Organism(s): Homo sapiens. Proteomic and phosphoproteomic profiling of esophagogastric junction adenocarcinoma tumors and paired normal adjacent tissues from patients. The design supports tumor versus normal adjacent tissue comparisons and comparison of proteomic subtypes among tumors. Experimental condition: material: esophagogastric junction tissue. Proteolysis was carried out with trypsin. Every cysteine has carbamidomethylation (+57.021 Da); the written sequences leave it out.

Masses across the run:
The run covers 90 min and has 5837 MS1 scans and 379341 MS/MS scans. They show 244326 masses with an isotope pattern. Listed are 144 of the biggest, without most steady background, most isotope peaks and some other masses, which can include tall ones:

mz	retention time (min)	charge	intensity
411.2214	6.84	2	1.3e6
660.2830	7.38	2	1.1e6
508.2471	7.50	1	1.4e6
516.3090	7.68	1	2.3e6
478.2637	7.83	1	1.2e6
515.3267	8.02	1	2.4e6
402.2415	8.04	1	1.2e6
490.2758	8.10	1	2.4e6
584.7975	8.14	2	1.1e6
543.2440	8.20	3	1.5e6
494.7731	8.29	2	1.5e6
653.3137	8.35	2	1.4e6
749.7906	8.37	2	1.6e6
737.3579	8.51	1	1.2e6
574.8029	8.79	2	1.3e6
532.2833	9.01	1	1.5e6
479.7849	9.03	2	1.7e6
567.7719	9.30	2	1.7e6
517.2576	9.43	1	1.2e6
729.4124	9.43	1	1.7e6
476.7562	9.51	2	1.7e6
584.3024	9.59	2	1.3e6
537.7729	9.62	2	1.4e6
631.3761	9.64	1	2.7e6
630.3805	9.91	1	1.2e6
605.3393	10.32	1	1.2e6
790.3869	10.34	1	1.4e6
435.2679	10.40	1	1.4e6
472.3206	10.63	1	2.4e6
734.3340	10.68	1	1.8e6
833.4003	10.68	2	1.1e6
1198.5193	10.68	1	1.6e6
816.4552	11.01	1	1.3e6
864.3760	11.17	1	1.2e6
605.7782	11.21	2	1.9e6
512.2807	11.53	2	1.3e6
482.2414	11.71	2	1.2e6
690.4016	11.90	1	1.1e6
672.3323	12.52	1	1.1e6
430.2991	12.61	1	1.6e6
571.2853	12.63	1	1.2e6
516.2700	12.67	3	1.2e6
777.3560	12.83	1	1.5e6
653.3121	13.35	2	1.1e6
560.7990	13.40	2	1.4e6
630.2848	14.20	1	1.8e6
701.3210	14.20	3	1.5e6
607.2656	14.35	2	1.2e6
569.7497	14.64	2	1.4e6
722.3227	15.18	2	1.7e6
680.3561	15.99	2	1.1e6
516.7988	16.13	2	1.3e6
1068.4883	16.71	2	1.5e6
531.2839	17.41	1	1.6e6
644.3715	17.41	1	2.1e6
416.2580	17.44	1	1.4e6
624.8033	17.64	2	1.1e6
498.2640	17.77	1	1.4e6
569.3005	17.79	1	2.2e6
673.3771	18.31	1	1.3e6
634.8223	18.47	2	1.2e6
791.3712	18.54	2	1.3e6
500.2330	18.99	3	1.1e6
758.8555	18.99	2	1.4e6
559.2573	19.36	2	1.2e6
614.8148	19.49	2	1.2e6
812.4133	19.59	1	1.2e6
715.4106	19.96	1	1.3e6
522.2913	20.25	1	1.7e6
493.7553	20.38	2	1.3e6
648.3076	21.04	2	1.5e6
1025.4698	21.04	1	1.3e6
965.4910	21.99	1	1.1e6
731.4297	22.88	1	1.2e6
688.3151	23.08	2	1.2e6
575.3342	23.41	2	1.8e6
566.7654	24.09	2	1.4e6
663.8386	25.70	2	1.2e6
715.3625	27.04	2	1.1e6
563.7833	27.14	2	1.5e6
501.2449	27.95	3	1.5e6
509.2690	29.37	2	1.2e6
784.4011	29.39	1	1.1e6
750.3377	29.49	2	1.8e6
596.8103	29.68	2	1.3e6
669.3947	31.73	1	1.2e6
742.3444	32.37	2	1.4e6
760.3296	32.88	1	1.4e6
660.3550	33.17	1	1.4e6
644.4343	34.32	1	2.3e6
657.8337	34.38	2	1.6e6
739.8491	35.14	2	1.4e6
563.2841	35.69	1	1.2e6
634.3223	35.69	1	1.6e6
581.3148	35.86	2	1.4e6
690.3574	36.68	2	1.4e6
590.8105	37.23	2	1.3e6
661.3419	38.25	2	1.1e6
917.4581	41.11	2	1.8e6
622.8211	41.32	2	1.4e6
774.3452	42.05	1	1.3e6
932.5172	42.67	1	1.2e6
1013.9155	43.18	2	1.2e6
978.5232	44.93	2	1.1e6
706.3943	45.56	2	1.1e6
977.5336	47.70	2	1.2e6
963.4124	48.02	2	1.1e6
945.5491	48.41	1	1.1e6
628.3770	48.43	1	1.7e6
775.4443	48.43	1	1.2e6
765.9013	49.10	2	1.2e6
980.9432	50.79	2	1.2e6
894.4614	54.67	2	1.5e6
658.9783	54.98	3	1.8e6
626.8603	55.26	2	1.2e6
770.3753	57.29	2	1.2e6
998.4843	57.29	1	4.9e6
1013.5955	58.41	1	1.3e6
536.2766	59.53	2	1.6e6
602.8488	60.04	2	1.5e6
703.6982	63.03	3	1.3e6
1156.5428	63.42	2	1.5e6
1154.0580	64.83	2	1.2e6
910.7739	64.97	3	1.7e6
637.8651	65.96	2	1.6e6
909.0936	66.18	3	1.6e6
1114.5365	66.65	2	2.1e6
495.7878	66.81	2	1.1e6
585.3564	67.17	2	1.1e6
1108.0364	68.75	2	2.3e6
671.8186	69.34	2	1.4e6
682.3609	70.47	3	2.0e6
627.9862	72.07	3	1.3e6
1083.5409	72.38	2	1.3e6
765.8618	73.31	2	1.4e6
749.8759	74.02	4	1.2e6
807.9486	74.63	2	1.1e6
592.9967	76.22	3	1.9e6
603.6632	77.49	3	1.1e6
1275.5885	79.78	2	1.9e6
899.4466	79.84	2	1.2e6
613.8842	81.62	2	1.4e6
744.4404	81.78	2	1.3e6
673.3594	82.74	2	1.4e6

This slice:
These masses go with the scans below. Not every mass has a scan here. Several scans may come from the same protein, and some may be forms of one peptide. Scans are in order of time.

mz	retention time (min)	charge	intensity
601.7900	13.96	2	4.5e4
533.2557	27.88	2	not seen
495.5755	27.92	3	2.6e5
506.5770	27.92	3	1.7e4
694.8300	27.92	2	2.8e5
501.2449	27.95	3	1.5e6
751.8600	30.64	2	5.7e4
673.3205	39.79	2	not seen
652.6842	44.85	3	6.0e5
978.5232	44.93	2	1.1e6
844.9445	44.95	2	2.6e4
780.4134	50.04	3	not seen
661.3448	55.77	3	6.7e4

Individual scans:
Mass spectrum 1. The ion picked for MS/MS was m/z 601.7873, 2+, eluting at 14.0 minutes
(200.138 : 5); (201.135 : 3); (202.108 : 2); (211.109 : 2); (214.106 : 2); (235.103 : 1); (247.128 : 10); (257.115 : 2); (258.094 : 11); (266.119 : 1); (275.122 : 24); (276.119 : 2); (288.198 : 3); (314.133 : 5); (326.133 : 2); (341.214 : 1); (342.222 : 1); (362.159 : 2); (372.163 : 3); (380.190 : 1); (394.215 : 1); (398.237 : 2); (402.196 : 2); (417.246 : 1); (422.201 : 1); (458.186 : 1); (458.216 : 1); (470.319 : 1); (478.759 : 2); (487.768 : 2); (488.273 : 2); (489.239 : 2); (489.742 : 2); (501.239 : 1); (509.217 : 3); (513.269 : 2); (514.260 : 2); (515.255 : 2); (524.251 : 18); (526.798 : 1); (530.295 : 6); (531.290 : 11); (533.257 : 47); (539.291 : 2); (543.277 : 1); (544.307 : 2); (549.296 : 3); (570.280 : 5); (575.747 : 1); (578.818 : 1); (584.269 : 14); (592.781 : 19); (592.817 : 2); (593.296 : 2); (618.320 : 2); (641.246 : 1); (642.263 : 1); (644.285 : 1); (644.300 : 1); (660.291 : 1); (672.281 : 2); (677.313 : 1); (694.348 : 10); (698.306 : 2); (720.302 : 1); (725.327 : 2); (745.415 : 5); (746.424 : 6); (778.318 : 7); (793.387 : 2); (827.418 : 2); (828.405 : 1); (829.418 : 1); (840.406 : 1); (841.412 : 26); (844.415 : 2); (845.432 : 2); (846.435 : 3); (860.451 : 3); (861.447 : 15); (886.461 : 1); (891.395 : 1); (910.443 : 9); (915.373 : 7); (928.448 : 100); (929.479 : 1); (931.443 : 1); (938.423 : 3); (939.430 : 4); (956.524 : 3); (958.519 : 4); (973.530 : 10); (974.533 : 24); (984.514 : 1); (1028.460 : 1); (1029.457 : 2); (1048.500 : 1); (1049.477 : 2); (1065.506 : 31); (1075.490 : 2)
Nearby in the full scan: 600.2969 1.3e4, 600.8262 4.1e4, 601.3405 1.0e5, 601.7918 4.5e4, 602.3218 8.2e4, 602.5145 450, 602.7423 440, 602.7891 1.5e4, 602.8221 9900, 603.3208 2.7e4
First choice: HHSFYNELR (0.99)
From: Actin, gamma-enteric smooth muscle (ACTG2, P63267) (or a close relative)
Peaks accounted for:
m/z 247.128: a2
m/z 257.115: b2-H2O
m/z 275.122: b2
m/z 288.198: y2
m/z 362.159: b3
m/z 372.163: internal HSF
m/z 417.246: y3
m/z 458.186: b7++
m/z 509.217: b4
m/z 513.269: y4-H2O
m/z 514.260: y4-NH3
m/z 524.251: y8-H2O++
m/z 531.290: y4
m/z 533.257: y8++
m/z 592.781: parent-H2O++
m/z 672.281: b5
m/z 677.313: y5-NH3
m/z 694.348: y5
m/z 841.412: y6
m/z 910.443: y7-H2O
m/z 915.373: b7
m/z 928.448: y7
m/z 1028.460: b8
m/z 1048.500: y8-NH3
m/z 1065.506: y8

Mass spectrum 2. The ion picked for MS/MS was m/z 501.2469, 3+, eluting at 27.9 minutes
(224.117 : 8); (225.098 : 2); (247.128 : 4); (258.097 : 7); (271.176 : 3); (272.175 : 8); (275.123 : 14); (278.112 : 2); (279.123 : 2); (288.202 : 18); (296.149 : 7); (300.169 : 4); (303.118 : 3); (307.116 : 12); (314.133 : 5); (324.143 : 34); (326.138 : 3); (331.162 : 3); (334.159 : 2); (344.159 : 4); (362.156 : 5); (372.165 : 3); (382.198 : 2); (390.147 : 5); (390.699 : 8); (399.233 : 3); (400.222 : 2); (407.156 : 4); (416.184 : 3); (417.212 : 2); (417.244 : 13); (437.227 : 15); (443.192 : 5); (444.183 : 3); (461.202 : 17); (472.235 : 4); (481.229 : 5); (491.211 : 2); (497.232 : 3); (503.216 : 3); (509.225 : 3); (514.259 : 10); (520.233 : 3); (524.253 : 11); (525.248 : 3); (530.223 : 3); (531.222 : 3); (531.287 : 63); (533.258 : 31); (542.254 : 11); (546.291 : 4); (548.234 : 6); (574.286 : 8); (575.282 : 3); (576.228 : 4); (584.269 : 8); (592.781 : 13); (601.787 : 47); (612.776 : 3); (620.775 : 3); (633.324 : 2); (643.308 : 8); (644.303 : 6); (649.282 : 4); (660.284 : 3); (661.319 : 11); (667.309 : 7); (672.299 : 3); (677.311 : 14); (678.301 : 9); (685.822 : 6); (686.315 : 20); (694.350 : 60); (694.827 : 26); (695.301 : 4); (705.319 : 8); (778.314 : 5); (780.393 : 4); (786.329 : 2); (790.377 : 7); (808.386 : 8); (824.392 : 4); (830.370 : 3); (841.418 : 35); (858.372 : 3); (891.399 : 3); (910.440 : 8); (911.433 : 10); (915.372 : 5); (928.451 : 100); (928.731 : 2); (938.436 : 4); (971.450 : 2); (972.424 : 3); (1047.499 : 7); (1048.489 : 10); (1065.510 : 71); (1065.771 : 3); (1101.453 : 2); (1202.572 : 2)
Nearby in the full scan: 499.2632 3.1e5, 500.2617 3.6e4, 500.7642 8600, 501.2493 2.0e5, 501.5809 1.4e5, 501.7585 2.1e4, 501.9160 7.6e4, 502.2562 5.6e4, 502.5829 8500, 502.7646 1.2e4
Relative to scan 1, this peptide measures about 299.16 Da heavier. Shared peaks include that scan's y2, y3, y4, y5, y6, y7, y8 and y8++. Shifted by that mass: scan 1's b2 to 574.286 (b4 here), b3 to 661.319 (b5 here), b4 to 808.386 (b6 here), b5 to 971.450 (b7 here).
First choice: IWHHSFYNELR (0.99)
From: Actin, gamma-enteric smooth muscle (ACTG2, P63267) (or a close relative)
Peaks accounted for:
m/z 225.098: internal HS
m/z 247.128: internal HH-CO
m/z 271.176: y2-NH3
m/z 272.175: a2
m/z 275.123: internal HH
m/z 278.112: internal YN
m/z 288.202: y2
m/z 296.149: internal WH-CO
m/z 300.169: b2
m/z 324.143: internal WH
m/z 331.162: b5++
m/z 362.156: internal HHS
m/z 372.165: internal HSF
m/z 399.233: y3-H2O
m/z 400.222: y3-NH3
m/z 407.156: internal YNE
m/z 417.244: y3
m/z 437.227: b3
m/z 461.202: internal WHH
m/z 509.225: internal HHSF
m/z 514.259: y4-NH3
m/z 524.253: y8-H2O++
m/z 531.287: y4
m/z 533.258: y8++
m/z 546.291: a4
m/z 548.234: internal WHHS
m/z 574.286: b4
m/z 592.781: y9-H2O++
m/z 601.787: y9++
m/z 633.324: a5
m/z 643.308: b5-H2O
m/z 661.319: b5
m/z 685.822: y10-H2O++
m/z 686.315: y10-NH3++
m/z 694.350: y5
m/z 694.827: y10++
m/z 780.393: a6
m/z 790.377: b6-H2O
m/z 808.386: b6
m/z 824.392: y6-NH3
m/z 841.418: y6
m/z 910.440: y7-H2O
m/z 928.451: y7
m/z 971.450: b7
m/z 1047.499: y8-H2O
m/z 1048.489: y8-NH3
m/z 1065.510: y8
m/z 1202.572: y9

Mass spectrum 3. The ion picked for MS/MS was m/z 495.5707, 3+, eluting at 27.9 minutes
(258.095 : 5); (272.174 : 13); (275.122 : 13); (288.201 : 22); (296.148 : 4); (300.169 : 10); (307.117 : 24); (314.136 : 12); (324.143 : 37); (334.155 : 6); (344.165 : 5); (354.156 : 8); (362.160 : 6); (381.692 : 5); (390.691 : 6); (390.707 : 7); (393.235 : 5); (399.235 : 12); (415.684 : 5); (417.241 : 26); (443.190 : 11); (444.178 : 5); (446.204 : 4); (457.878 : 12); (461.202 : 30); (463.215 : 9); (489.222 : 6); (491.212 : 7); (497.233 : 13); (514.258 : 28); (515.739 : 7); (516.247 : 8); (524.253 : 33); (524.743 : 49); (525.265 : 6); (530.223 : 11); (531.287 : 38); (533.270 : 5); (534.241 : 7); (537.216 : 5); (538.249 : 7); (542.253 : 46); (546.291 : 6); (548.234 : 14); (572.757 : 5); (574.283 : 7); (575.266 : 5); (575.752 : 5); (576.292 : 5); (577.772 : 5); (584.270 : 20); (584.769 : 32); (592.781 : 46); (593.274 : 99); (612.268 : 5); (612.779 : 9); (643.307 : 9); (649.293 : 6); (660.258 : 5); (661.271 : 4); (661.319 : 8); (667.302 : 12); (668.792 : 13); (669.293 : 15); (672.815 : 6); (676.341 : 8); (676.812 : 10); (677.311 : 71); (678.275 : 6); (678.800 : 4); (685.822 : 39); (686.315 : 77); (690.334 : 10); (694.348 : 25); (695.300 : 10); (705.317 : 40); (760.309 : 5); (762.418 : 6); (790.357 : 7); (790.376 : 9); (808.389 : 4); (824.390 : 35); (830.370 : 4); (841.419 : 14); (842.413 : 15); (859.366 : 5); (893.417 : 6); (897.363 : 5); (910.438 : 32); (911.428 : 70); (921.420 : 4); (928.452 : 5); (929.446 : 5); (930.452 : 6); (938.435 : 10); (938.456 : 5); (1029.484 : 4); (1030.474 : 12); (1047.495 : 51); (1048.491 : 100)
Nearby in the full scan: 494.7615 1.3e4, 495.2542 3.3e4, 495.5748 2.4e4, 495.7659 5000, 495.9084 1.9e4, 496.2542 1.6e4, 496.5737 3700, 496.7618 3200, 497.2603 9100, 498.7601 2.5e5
First choice: none found

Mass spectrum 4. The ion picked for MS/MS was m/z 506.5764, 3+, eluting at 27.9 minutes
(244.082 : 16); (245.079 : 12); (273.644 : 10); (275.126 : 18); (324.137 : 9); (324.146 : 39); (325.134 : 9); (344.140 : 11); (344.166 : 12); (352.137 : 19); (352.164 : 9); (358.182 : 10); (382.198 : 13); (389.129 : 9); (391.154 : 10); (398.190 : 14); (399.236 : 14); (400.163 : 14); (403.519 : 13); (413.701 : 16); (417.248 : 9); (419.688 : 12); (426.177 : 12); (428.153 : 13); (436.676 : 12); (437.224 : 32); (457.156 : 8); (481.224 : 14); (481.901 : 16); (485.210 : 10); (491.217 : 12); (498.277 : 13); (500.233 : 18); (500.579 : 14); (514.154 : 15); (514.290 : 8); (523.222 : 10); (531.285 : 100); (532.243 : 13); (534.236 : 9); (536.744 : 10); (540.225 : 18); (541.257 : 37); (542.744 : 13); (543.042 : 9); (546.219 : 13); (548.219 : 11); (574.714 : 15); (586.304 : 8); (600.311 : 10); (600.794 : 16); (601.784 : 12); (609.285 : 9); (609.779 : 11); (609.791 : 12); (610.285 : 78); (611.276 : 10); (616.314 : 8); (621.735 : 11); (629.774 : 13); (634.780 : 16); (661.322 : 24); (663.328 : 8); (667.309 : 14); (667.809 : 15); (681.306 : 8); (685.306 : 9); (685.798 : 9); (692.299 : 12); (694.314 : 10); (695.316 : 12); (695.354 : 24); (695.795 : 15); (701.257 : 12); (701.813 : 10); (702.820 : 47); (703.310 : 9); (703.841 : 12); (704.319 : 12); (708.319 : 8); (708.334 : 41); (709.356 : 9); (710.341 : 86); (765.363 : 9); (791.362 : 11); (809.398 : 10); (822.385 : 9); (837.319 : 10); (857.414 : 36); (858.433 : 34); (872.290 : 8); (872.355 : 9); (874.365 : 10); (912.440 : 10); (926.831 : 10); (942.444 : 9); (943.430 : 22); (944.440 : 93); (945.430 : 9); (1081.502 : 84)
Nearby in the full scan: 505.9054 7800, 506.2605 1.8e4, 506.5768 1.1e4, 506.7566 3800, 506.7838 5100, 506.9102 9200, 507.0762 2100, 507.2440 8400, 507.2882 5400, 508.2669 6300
First choice: not identified

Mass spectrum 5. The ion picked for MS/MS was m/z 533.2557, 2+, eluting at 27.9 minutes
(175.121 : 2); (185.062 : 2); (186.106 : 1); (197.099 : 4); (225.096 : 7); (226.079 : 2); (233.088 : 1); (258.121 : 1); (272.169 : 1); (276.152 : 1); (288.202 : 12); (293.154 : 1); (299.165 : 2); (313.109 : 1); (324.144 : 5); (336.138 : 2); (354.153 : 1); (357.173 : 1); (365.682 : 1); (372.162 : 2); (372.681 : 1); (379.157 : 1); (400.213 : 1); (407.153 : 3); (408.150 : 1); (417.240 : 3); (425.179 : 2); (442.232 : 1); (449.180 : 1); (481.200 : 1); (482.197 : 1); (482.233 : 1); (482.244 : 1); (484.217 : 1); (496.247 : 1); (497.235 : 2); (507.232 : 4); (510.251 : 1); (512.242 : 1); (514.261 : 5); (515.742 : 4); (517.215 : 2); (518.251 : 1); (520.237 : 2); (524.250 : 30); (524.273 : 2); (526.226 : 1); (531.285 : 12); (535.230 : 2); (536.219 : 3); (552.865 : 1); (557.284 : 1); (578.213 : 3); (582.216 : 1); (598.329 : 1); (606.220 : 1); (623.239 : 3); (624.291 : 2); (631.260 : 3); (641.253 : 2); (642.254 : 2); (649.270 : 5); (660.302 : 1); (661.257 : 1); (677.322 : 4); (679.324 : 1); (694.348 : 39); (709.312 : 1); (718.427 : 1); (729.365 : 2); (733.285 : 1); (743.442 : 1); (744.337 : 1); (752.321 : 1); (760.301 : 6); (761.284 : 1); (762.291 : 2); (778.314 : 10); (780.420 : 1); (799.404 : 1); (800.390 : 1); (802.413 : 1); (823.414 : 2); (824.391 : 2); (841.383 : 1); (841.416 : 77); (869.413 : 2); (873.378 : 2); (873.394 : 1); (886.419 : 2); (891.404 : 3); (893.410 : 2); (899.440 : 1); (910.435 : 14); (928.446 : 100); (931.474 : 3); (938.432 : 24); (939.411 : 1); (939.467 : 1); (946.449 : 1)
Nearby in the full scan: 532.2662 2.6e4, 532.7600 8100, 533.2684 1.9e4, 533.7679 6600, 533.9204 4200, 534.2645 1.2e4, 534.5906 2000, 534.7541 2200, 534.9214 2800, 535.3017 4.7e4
Against scan 1, the neutral mass is about 137.06 Da lighter. Recurring here: that scan's y2, y3, y4, y5, y6 and y7. Moved by the same mass: that scan's b3 to 225.096 (b2 here), b4 to 372.162 (b3 here), b5 to 535.230 (b4 here), b7 to 778.314 (b6 here), b8 to 891.404 (b7 here).
First choice: HSFYNELR (0.99)
From: Actin, gamma-enteric smooth muscle (ACTG2, P63267) (or a close relative)
Peaks accounted for:
m/z 175.121: y1
m/z 197.099: a2
m/z 225.096: b2
m/z 288.202: y2
m/z 354.153: b3-H2O
m/z 357.173: internal NEL
m/z 372.162: b3
m/z 400.213: y3-NH3
m/z 407.153: internal YNE
m/z 417.240: y3
m/z 425.179: internal FYN
m/z 507.232: a4
m/z 514.261: y4-NH3
m/z 517.215: b4-H2O
m/z 520.237: internal YNEL
m/z 524.250: parent-H2O++
m/z 531.285: y4
m/z 535.230: b4
m/z 631.260: b5-H2O
m/z 649.270: b5
m/z 677.322: y5-NH3
m/z 694.348: y5
m/z 760.301: b6-H2O
m/z 761.284: b6-NH3
m/z 778.314: b6
m/z 823.414: y6-H2O
m/z 824.391: y6-NH3
m/z 841.416: y6
m/z 873.394: b7-H2O
m/z 891.404: b7
m/z 910.435: y7-H2O
m/z 928.446: y7

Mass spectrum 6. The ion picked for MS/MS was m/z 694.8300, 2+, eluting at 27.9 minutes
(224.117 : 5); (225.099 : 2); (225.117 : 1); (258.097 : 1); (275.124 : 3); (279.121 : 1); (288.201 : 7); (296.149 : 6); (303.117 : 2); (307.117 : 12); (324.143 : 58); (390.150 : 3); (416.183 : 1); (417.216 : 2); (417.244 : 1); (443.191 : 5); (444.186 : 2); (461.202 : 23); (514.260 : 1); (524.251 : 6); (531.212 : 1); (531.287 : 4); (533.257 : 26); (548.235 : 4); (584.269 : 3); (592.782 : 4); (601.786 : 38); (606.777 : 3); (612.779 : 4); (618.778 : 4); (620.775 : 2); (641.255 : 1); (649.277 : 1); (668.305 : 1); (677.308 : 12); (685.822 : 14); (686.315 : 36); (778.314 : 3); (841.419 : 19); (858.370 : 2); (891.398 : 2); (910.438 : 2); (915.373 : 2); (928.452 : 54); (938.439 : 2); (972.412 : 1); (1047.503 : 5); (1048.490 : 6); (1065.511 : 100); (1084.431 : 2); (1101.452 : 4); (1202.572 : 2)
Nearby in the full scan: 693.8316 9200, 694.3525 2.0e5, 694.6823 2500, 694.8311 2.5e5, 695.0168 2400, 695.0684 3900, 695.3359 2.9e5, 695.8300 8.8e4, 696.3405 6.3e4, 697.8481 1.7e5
Against scan 2, this peptide measures about 113.07 Da lighter. Shared peaks include scan 2's y3, y4, y6, y7, y8, y8++, y9 and y9++. Shifted by that mass: that scan's b4 to 461.202 (b3 here), b5 to 548.235 (b4 here), b7 to 858.370 (b6 here).
First choice: WHHSFYNELR (0.99)
From: Actin, gamma-enteric smooth muscle (ACTG2, P63267) (or a close relative)
Peaks accounted for:
m/z 225.099: internal HS
m/z 275.124: internal HH
m/z 288.201: y2
m/z 296.149: a2
m/z 324.143: b2
m/z 417.244: y3
m/z 443.191: b3-H2O
m/z 461.202: b3
m/z 514.260: y4-NH3
m/z 524.251: y8-H2O++
m/z 531.287: y4
m/z 533.257: y8++
m/z 548.235: b4
m/z 592.782: y9-H2O++
m/z 601.786: y9++
m/z 685.822: parent-H2O++
m/z 686.315: parent-NH3++
m/z 841.419: y6
m/z 858.370: b6
m/z 910.438: y7-H2O
m/z 928.452: y7
m/z 972.412: b7
m/z 1047.503: y8-H2O
m/z 1048.490: y8-NH3
m/z 1065.511: y8
m/z 1084.431: b8-NH3
m/z 1101.452: b8
m/z 1202.572: y9

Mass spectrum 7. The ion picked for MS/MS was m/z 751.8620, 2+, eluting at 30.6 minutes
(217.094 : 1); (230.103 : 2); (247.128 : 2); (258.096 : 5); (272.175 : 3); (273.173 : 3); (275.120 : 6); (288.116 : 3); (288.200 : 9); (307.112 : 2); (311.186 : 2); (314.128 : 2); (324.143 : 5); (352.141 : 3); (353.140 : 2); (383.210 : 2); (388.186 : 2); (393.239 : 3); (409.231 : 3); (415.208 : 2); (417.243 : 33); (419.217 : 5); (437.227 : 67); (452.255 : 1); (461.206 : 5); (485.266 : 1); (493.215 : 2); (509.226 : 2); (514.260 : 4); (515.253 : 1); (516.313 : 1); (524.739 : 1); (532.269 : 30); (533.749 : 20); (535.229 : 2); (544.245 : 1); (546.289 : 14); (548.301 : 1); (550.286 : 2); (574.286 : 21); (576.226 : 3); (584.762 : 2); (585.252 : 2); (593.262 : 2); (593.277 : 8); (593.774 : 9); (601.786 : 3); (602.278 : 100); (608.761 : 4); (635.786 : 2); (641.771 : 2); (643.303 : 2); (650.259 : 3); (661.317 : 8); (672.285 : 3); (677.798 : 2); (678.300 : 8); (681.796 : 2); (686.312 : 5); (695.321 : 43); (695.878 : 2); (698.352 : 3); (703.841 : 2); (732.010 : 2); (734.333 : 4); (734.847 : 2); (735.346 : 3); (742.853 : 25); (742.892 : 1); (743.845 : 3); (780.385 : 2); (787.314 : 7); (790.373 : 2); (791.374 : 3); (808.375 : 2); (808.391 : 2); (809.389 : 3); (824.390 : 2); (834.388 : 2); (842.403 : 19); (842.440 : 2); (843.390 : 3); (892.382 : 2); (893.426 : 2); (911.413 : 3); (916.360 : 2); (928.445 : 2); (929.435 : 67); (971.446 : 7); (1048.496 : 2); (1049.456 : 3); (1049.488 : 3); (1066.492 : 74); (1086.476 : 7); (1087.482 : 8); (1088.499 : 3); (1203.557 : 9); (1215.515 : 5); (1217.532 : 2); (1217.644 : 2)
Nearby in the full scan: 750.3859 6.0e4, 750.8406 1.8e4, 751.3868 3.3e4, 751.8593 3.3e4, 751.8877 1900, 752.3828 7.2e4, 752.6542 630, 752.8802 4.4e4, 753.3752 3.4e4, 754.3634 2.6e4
Relative to scan 2, this peptide measures about 0.99 Da heavier. The peaks in common include that scan's b3, b4, b5, b6, b7, y2 and y3. Moved by the same mass, divided by the ion's charge: scan 2's y4 to 532.269, y6 to 842.403, y7 to 929.435, y8 to 1066.492, y8++ to 533.749.
First choice: IWHHSFYN(deam)ELR (0.99)
From: Actin, gamma-enteric smooth muscle (ACTG2, P63267) (or a close relative)
Peaks accounted for:
m/z 272.175: a2
m/z 288.200: y2
m/z 324.143: internal WH
m/z 409.231: a3
m/z 417.243: y3
m/z 419.217: b3-H2O
m/z 437.227: b3
m/z 461.206: internal WHH
m/z 509.226: internal HHSF
m/z 514.260: y4-H2O
m/z 524.739: y8-H2O++
m/z 532.269: y4
m/z 533.749: y8++
m/z 535.229: b8-NH3++
m/z 546.289: a4
m/z 574.286: b4
m/z 593.277: y9-H2O++
m/z 593.774: y9-H2O++ isotope
m/z 602.278: y9++
m/z 643.303: b5-H2O
m/z 661.317: b5
m/z 678.300: y5-NH3
m/z 686.312: y10-H2O++
m/z 695.321: y10++
m/z 742.853: parent-H2O++
m/z 780.385: a6
m/z 790.373: b6-H2O
m/z 808.391: b6
m/z 824.390: y6-H2O
m/z 842.403: y6
m/z 911.413: y7-H2O
m/z 929.435: y7
m/z 971.446: b7
m/z 1049.456: y8-NH3
m/z 1066.492: y8
m/z 1086.476: b8
m/z 1087.482: b8 isotope
m/z 1203.557: y9
m/z 1215.515: b9

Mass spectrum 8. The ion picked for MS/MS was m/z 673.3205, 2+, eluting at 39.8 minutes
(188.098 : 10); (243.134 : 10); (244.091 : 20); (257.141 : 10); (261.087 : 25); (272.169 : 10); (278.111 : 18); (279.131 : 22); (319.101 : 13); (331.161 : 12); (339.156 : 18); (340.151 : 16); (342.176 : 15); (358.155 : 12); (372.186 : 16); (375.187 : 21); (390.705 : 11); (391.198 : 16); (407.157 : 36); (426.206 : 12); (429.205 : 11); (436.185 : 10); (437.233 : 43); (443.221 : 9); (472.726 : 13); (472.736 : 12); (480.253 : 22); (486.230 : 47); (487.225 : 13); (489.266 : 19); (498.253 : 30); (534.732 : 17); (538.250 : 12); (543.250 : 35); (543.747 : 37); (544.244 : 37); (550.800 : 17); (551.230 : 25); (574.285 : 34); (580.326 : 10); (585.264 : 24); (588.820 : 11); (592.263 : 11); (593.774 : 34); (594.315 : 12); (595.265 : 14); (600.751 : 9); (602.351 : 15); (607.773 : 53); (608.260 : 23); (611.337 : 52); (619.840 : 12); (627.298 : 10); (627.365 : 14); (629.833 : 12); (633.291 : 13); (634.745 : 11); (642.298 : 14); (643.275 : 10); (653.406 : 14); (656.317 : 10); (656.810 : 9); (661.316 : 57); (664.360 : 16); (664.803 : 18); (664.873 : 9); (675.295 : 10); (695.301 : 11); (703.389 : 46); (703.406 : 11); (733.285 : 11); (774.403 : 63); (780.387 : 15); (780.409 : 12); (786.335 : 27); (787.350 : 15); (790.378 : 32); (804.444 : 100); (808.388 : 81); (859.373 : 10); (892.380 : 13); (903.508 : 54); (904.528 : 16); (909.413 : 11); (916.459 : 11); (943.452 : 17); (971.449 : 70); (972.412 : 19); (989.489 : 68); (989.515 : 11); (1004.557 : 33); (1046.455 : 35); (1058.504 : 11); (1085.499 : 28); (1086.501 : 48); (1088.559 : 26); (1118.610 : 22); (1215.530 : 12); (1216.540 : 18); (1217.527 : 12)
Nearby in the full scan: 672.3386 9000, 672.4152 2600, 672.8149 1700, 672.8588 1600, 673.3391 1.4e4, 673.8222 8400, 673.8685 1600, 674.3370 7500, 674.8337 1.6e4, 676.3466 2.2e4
Compared with scan 2, this peptide measures about 156.09 Da lighter. Shared peaks include that scan's b3, b4, b5, b5++, b6 and b7. Shifted by that mass: that scan's y4 to 375.187 (y3 here), y5 to 538.250 (y4 here), y8 to 909.413 (y7 here).
First choice: IWHHSFYNEL (0.99)
From: Actin, gamma-enteric smooth muscle (ACTG2, P63267) (or a close relative)
Peaks accounted for:
m/z 243.134: y2-H2O
m/z 331.161: b5++
m/z 358.155: y3-NH3
m/z 375.187: y3
m/z 407.157: internal YNE
m/z 437.233: b3
m/z 486.230: b7++
m/z 534.732: b8-NH3++
m/z 538.250: y4
m/z 543.250: b8++
m/z 543.747: b8++ isotope
m/z 544.244: b8++ 2nd isotope
m/z 574.285: b4
m/z 607.773: b9++
m/z 608.260: y9-NH3++
m/z 661.316: b5
m/z 664.803: parent-NH3++
m/z 790.378: b6-H2O
m/z 808.388: b6
m/z 892.380: y7-NH3
m/z 909.413: y7
m/z 943.452: a7
m/z 971.449: b7
m/z 1046.455: y8
m/z 1085.499: b8
m/z 1215.530: y9-NH3

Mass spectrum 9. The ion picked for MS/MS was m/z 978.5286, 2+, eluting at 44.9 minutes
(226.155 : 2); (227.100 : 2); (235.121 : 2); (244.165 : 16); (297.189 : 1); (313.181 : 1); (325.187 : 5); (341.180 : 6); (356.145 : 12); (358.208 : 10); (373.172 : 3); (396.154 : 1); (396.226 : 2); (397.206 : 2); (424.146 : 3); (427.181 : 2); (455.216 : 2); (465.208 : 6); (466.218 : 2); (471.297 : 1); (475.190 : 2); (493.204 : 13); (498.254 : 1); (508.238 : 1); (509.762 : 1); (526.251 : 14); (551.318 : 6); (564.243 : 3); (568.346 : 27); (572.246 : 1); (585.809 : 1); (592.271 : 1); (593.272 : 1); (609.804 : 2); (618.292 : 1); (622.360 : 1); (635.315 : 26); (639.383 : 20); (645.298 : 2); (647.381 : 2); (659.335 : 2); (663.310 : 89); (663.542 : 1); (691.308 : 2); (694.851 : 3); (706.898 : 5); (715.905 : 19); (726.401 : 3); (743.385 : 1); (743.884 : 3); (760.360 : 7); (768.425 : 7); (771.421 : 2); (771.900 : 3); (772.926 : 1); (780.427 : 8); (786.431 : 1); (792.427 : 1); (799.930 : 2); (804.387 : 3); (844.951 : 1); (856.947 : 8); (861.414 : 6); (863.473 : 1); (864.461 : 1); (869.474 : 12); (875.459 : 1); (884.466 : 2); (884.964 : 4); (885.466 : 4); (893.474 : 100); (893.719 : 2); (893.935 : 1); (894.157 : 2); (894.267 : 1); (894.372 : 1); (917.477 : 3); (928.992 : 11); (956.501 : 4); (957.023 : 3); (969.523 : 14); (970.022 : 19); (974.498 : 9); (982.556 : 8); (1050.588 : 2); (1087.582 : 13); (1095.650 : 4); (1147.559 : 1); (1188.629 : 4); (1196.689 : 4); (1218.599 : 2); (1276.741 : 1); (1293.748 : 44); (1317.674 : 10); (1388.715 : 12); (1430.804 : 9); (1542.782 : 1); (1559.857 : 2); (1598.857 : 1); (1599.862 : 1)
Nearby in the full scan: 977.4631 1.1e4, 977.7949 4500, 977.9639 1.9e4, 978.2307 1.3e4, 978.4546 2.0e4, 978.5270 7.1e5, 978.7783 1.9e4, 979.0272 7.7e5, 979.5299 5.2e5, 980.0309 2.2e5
First choice: VAPEEHPTLLTEAPLNPK (0.99)
From: Actin, gamma-enteric smooth muscle (ACTG2, P63267) (or a close relative)
Peaks accounted for:
m/z 226.155: y2-H2O
m/z 235.121: internal HP
m/z 244.165: y2
m/z 325.187: internal PLN
m/z 341.180: y3-NH3
m/z 356.145: internal PEE
m/z 358.208: y3
m/z 396.154: internal EEH
m/z 396.226: internal APLN
m/z 397.206: b4
m/z 427.181: internal APEE
m/z 465.208: internal EHPT
m/z 471.297: y4
m/z 493.204: internal PEEH
m/z 498.254: a5
m/z 508.238: b5-H2O
m/z 526.251: b5
m/z 551.318: y5-NH3
m/z 568.346: y5
m/z 585.809: b11-H2O++
m/z 622.360: y6-NH3
m/z 635.315: a6
m/z 639.383: y6
m/z 645.298: b6-H2O
m/z 647.381: y12++
m/z 659.335: b12++
m/z 663.310: b6
m/z 691.308: internal PEEHPT
m/z 694.851: b13++
m/z 706.898: y13-H2O++
m/z 715.905: y13++
m/z 743.385: b14++
m/z 760.360: b7
m/z 768.425: y7
m/z 771.421: y14-H2O++
m/z 780.427: y14++
m/z 799.930: b15++
m/z 844.951: y15++
m/z 856.947: b16++
m/z 861.414: b8
m/z 869.474: y8
m/z 884.466: y16-H2O++
m/z 884.964: y16-NH3++
m/z 885.466: y16-NH3++ isotope
m/z 893.474: y16++
m/z 928.992: y17++
m/z 969.523: parent-H2O++
m/z 970.022: parent-NH3++
m/z 974.498: b9
m/z 982.556: y9
m/z 1087.582: b10
m/z 1095.650: y10
m/z 1188.629: b11
m/z 1196.689: y11
m/z 1293.748: y12
m/z 1317.674: b12
m/z 1388.715: b13
m/z 1430.804: y13
m/z 1559.857: y14
m/z 1598.857: b15
m/z 1599.862: b15 isotope

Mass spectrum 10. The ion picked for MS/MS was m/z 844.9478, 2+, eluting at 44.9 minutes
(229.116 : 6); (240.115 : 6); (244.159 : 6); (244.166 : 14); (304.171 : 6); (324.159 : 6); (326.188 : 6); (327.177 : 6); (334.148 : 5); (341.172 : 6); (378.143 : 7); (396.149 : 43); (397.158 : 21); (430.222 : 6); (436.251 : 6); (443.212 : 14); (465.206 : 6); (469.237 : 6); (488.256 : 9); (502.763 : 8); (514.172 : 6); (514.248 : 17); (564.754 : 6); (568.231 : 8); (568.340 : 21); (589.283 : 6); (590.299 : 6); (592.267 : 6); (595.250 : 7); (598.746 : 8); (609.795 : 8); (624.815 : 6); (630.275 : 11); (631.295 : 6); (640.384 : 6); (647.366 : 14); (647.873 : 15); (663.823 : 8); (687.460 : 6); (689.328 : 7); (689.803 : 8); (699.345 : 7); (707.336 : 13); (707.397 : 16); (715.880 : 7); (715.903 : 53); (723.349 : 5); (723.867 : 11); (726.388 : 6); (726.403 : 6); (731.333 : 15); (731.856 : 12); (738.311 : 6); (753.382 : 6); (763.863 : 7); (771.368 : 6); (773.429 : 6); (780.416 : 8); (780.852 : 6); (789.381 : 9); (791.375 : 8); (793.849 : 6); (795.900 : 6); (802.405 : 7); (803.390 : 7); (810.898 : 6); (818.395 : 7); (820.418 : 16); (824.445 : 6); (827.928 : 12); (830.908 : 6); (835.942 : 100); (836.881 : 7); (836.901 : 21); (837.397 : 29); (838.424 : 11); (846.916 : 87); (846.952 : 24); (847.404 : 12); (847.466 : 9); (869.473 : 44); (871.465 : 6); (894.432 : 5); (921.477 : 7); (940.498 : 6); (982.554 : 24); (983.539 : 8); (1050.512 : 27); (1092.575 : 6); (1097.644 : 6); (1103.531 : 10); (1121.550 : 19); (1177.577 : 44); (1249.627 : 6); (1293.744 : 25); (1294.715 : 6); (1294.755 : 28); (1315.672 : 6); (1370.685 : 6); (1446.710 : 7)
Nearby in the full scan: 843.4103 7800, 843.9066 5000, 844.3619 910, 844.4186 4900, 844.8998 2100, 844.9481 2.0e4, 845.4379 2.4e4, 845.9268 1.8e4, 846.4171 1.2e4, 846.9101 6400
Compared with scan 9, this peptide measures about 267.16 Da lighter. The two peak together, so the shorter may have broken off the longer in the ion source. The peaks in common include that scan's y2, y5, y8, y9, y12, y12++, y13++ and y14++. Shifted by that mass: scan 9's b6 to 396.149 (b3 here), b9 to 707.336 (b6 here), b10 to 820.418 (b7 here), b11 to 921.477 (b8 here), b12 to 1050.512 (b9 here).
First choice: EEHPTLLTEAPLNPK (0.99)
From: Actin, gamma-enteric smooth muscle (ACTG2, P63267) (or a close relative)
Peaks accounted for:
m/z 244.166: y2
m/z 378.143: b3-H2O
m/z 396.149: b3
m/z 465.206: internal EHPT
m/z 568.340: y5
m/z 609.795: b11++
m/z 647.366: y12++
m/z 647.873: y12++ isotope
m/z 689.328: b6-H2O
m/z 707.336: b6
m/z 707.397: y13-NH3++
m/z 715.903: y13++
m/z 780.416: y14++
m/z 802.405: b7-H2O
m/z 820.418: b7
m/z 835.942: parent-H2O++
m/z 869.473: y8
m/z 921.477: b8
m/z 982.554: y9
m/z 1050.512: b9
m/z 1103.531: b10-H2O
m/z 1121.550: b10
m/z 1293.744: y12
m/z 1294.755: y12 isotope

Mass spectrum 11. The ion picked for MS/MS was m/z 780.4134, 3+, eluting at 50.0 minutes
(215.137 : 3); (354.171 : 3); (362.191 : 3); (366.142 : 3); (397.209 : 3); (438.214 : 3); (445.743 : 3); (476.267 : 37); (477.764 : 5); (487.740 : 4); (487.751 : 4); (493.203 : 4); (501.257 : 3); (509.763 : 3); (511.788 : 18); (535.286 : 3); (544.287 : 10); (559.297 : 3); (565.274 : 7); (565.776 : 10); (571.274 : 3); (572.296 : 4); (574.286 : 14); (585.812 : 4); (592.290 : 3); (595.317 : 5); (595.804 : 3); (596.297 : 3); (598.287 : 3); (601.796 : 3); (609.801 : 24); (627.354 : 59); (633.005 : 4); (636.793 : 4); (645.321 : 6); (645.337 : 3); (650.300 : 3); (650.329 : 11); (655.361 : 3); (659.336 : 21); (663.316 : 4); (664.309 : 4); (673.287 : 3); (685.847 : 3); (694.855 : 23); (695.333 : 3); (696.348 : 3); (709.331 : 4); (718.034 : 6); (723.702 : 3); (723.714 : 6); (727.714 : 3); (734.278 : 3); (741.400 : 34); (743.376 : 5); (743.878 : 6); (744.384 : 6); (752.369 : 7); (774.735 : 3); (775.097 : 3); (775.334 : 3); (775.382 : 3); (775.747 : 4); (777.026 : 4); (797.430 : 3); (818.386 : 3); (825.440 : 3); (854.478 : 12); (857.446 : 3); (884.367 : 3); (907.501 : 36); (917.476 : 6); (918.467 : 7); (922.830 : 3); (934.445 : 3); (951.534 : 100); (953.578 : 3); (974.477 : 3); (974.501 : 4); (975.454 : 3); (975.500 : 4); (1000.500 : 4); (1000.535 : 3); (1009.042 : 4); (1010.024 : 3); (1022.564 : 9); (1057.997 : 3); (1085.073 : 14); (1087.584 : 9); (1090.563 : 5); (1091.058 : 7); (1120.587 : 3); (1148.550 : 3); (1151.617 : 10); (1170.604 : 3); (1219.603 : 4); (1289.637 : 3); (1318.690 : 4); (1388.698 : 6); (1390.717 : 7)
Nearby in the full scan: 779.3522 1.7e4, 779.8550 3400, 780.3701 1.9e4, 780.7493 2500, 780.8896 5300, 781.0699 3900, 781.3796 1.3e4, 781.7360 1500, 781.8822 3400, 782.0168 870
Against scan 9, the neutral mass is about 383.18 Da heavier. The peaks in common include scan 9's b4, b6, b9, b10, b12++, b13, b13++ and b14++. Shifted by that mass: that scan's y2 to 627.354 (y5 here), y3 to 741.400 (y6 here), y4 to 854.478 (y7 here), y5 to 951.534 (y8 here), y6 to 1022.564 (y9 here).
First choice: VAPEEHPTLLTEAPLNPK(ac)ANR (0.90)
From: Actin, gamma-enteric smooth muscle (ACTG2, P63267) (or a close relative)
Peaks accounted for:
m/z 215.137: internal TL
m/z 397.209: b4
m/z 476.267: y8++
m/z 487.751: b9++
m/z 493.203: internal PEEH
m/z 511.788: y9++
m/z 535.286: b10-H2O++
m/z 544.287: b10++
m/z 585.812: b11-H2O++
m/z 627.354: y5
m/z 650.329: b12-H2O++
m/z 655.361: internal PTLLTE
m/z 659.336: b12++
m/z 663.316: b6
m/z 685.847: b13-H2O++
m/z 694.855: b13++
m/z 723.714: y19+++
m/z 741.400: y6
m/z 743.376: b14++
m/z 743.878: b14++ isotope
m/z 744.384: b14++ 2nd isotope
m/z 774.735: parent-NH3+++
m/z 854.478: y7
m/z 907.501: y16++
m/z 951.534: y8
m/z 974.501: b9
m/z 975.500: b9 isotope
m/z 1022.564: y9
m/z 1085.073: y19++
m/z 1087.584: b10
m/z 1120.587: y20++
m/z 1151.617: y10
m/z 1170.604: b11-H2O
m/z 1388.698: b13

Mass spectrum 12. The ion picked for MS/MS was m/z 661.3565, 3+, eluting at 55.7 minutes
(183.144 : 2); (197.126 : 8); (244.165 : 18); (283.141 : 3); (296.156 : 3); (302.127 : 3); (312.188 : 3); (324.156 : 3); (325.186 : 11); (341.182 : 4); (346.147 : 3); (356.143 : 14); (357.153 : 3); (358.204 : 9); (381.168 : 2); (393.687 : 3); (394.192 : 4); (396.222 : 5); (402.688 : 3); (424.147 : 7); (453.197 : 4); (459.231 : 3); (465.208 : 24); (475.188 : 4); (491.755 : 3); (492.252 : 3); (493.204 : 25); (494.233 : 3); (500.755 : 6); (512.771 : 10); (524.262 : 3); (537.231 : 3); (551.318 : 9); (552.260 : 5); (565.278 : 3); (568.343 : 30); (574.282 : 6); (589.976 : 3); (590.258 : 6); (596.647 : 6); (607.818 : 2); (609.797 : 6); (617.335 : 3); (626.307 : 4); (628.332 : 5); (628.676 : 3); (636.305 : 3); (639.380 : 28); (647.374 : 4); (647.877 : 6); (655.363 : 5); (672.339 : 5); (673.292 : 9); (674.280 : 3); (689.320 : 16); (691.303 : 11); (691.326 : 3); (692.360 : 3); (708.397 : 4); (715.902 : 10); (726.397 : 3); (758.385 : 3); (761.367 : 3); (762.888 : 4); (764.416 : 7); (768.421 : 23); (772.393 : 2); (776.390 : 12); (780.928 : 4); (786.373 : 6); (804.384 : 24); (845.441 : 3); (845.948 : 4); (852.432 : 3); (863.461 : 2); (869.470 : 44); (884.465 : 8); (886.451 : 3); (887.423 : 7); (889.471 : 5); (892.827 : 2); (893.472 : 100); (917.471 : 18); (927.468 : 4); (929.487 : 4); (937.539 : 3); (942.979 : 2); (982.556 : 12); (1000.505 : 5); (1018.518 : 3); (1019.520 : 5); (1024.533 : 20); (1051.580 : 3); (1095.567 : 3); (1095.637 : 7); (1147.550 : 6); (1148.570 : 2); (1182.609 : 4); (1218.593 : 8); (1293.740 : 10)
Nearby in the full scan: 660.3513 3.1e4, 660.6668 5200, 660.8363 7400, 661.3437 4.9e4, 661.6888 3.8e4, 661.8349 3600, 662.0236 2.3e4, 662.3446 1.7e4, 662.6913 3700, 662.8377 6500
Against scan 9, this peptide measures about 26.01 Da heavier. Shared peaks include that scan's y7, y8, y9, y10, y12, y12++, y13++ and y16++. Moved by the same mass: that scan's b5 to 552.260, b6 to 689.320, b7 to 786.373, b8 to 887.423, b9 to 1000.505.
First choice: (+26)-VAPEEHPTLLTEAPLNPK (0.75)
From: Actin, gamma-enteric smooth muscle (ACTG2, P63267) (or a close relative), if the peptide is right
Peaks accounted for:
m/z 197.126: b2
m/z 244.165: y2
m/z 312.188: internal PTL
m/z 325.186: internal PLN
m/z 341.182: y3-NH3
m/z 356.143: internal PEE
m/z 358.204: y3
m/z 393.687: b7++
m/z 396.222: internal APLN
m/z 465.208: internal EHPT
m/z 491.755: b9-H2O++
m/z 492.252: b9-H2O++ isotope
m/z 493.204: internal PEEH
m/z 500.755: b9++
m/z 551.318: y5-NH3
m/z 552.260: b5
m/z 568.343: y5
m/z 590.258: internal PEEHP
m/z 607.818: b11++
m/z 639.380: y6
m/z 647.374: y12++
m/z 655.363: internal PTLLTE
m/z 672.339: b12++
m/z 689.320: b6
m/z 691.303: internal PEEHPT
m/z 715.902: y13++
m/z 768.421: y7
m/z 786.373: b7
m/z 852.432: y8-NH3
m/z 869.470: y8
m/z 884.465: y16-H2O++
m/z 887.423: b8
m/z 893.472: y16++
m/z 982.556: y9
m/z 1000.505: b9
m/z 1095.567: b10-H2O
m/z 1095.637: y10
m/z 1293.740: y12

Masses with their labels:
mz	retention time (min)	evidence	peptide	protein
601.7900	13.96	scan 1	HHSFYNELR	ACTG2 (or a close relative)
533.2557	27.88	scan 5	HSFYNELR	ACTG2 (or a close relative)
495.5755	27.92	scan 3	not assigned	-
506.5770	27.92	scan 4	not assigned	-
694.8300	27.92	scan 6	WHHSFYNELR	ACTG2 (or a close relative)
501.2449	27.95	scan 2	IWHHSFYNELR	ACTG2 (or a close relative)
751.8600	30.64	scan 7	IWHHSFYN(deam)ELR	ACTG2 (or a close relative)
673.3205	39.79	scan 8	IWHHSFYNEL	ACTG2 (or a close relative)
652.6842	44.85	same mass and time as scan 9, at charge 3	VAPEEHPTLLTEAPLNPK	ACTG2 (or a close relative)
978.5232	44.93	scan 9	VAPEEHPTLLTEAPLNPK	ACTG2 (or a close relative)
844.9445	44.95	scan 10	EEHPTLLTEAPLNPK	ACTG2 (or a close relative)
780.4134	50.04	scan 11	VAPEEHPTLLTEAPLNPK(ac)ANR	ACTG2 (or a close relative)
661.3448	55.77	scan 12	(+26)-VAPEEHPTLLTEAPLNPK (uncertain)	ACTG2 (or a close relative), if the peptide is right

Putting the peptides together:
- Scans 1, 2, 5, 6, 7, 8, 9, 10 and 11: 8 peptides of Actin, gamma-enteric smooth muscle (ACTG2, P63267). These scans cover residues 86-117 of its 376 residues. Each could also come from a close relative. Scan 12 may belong here too.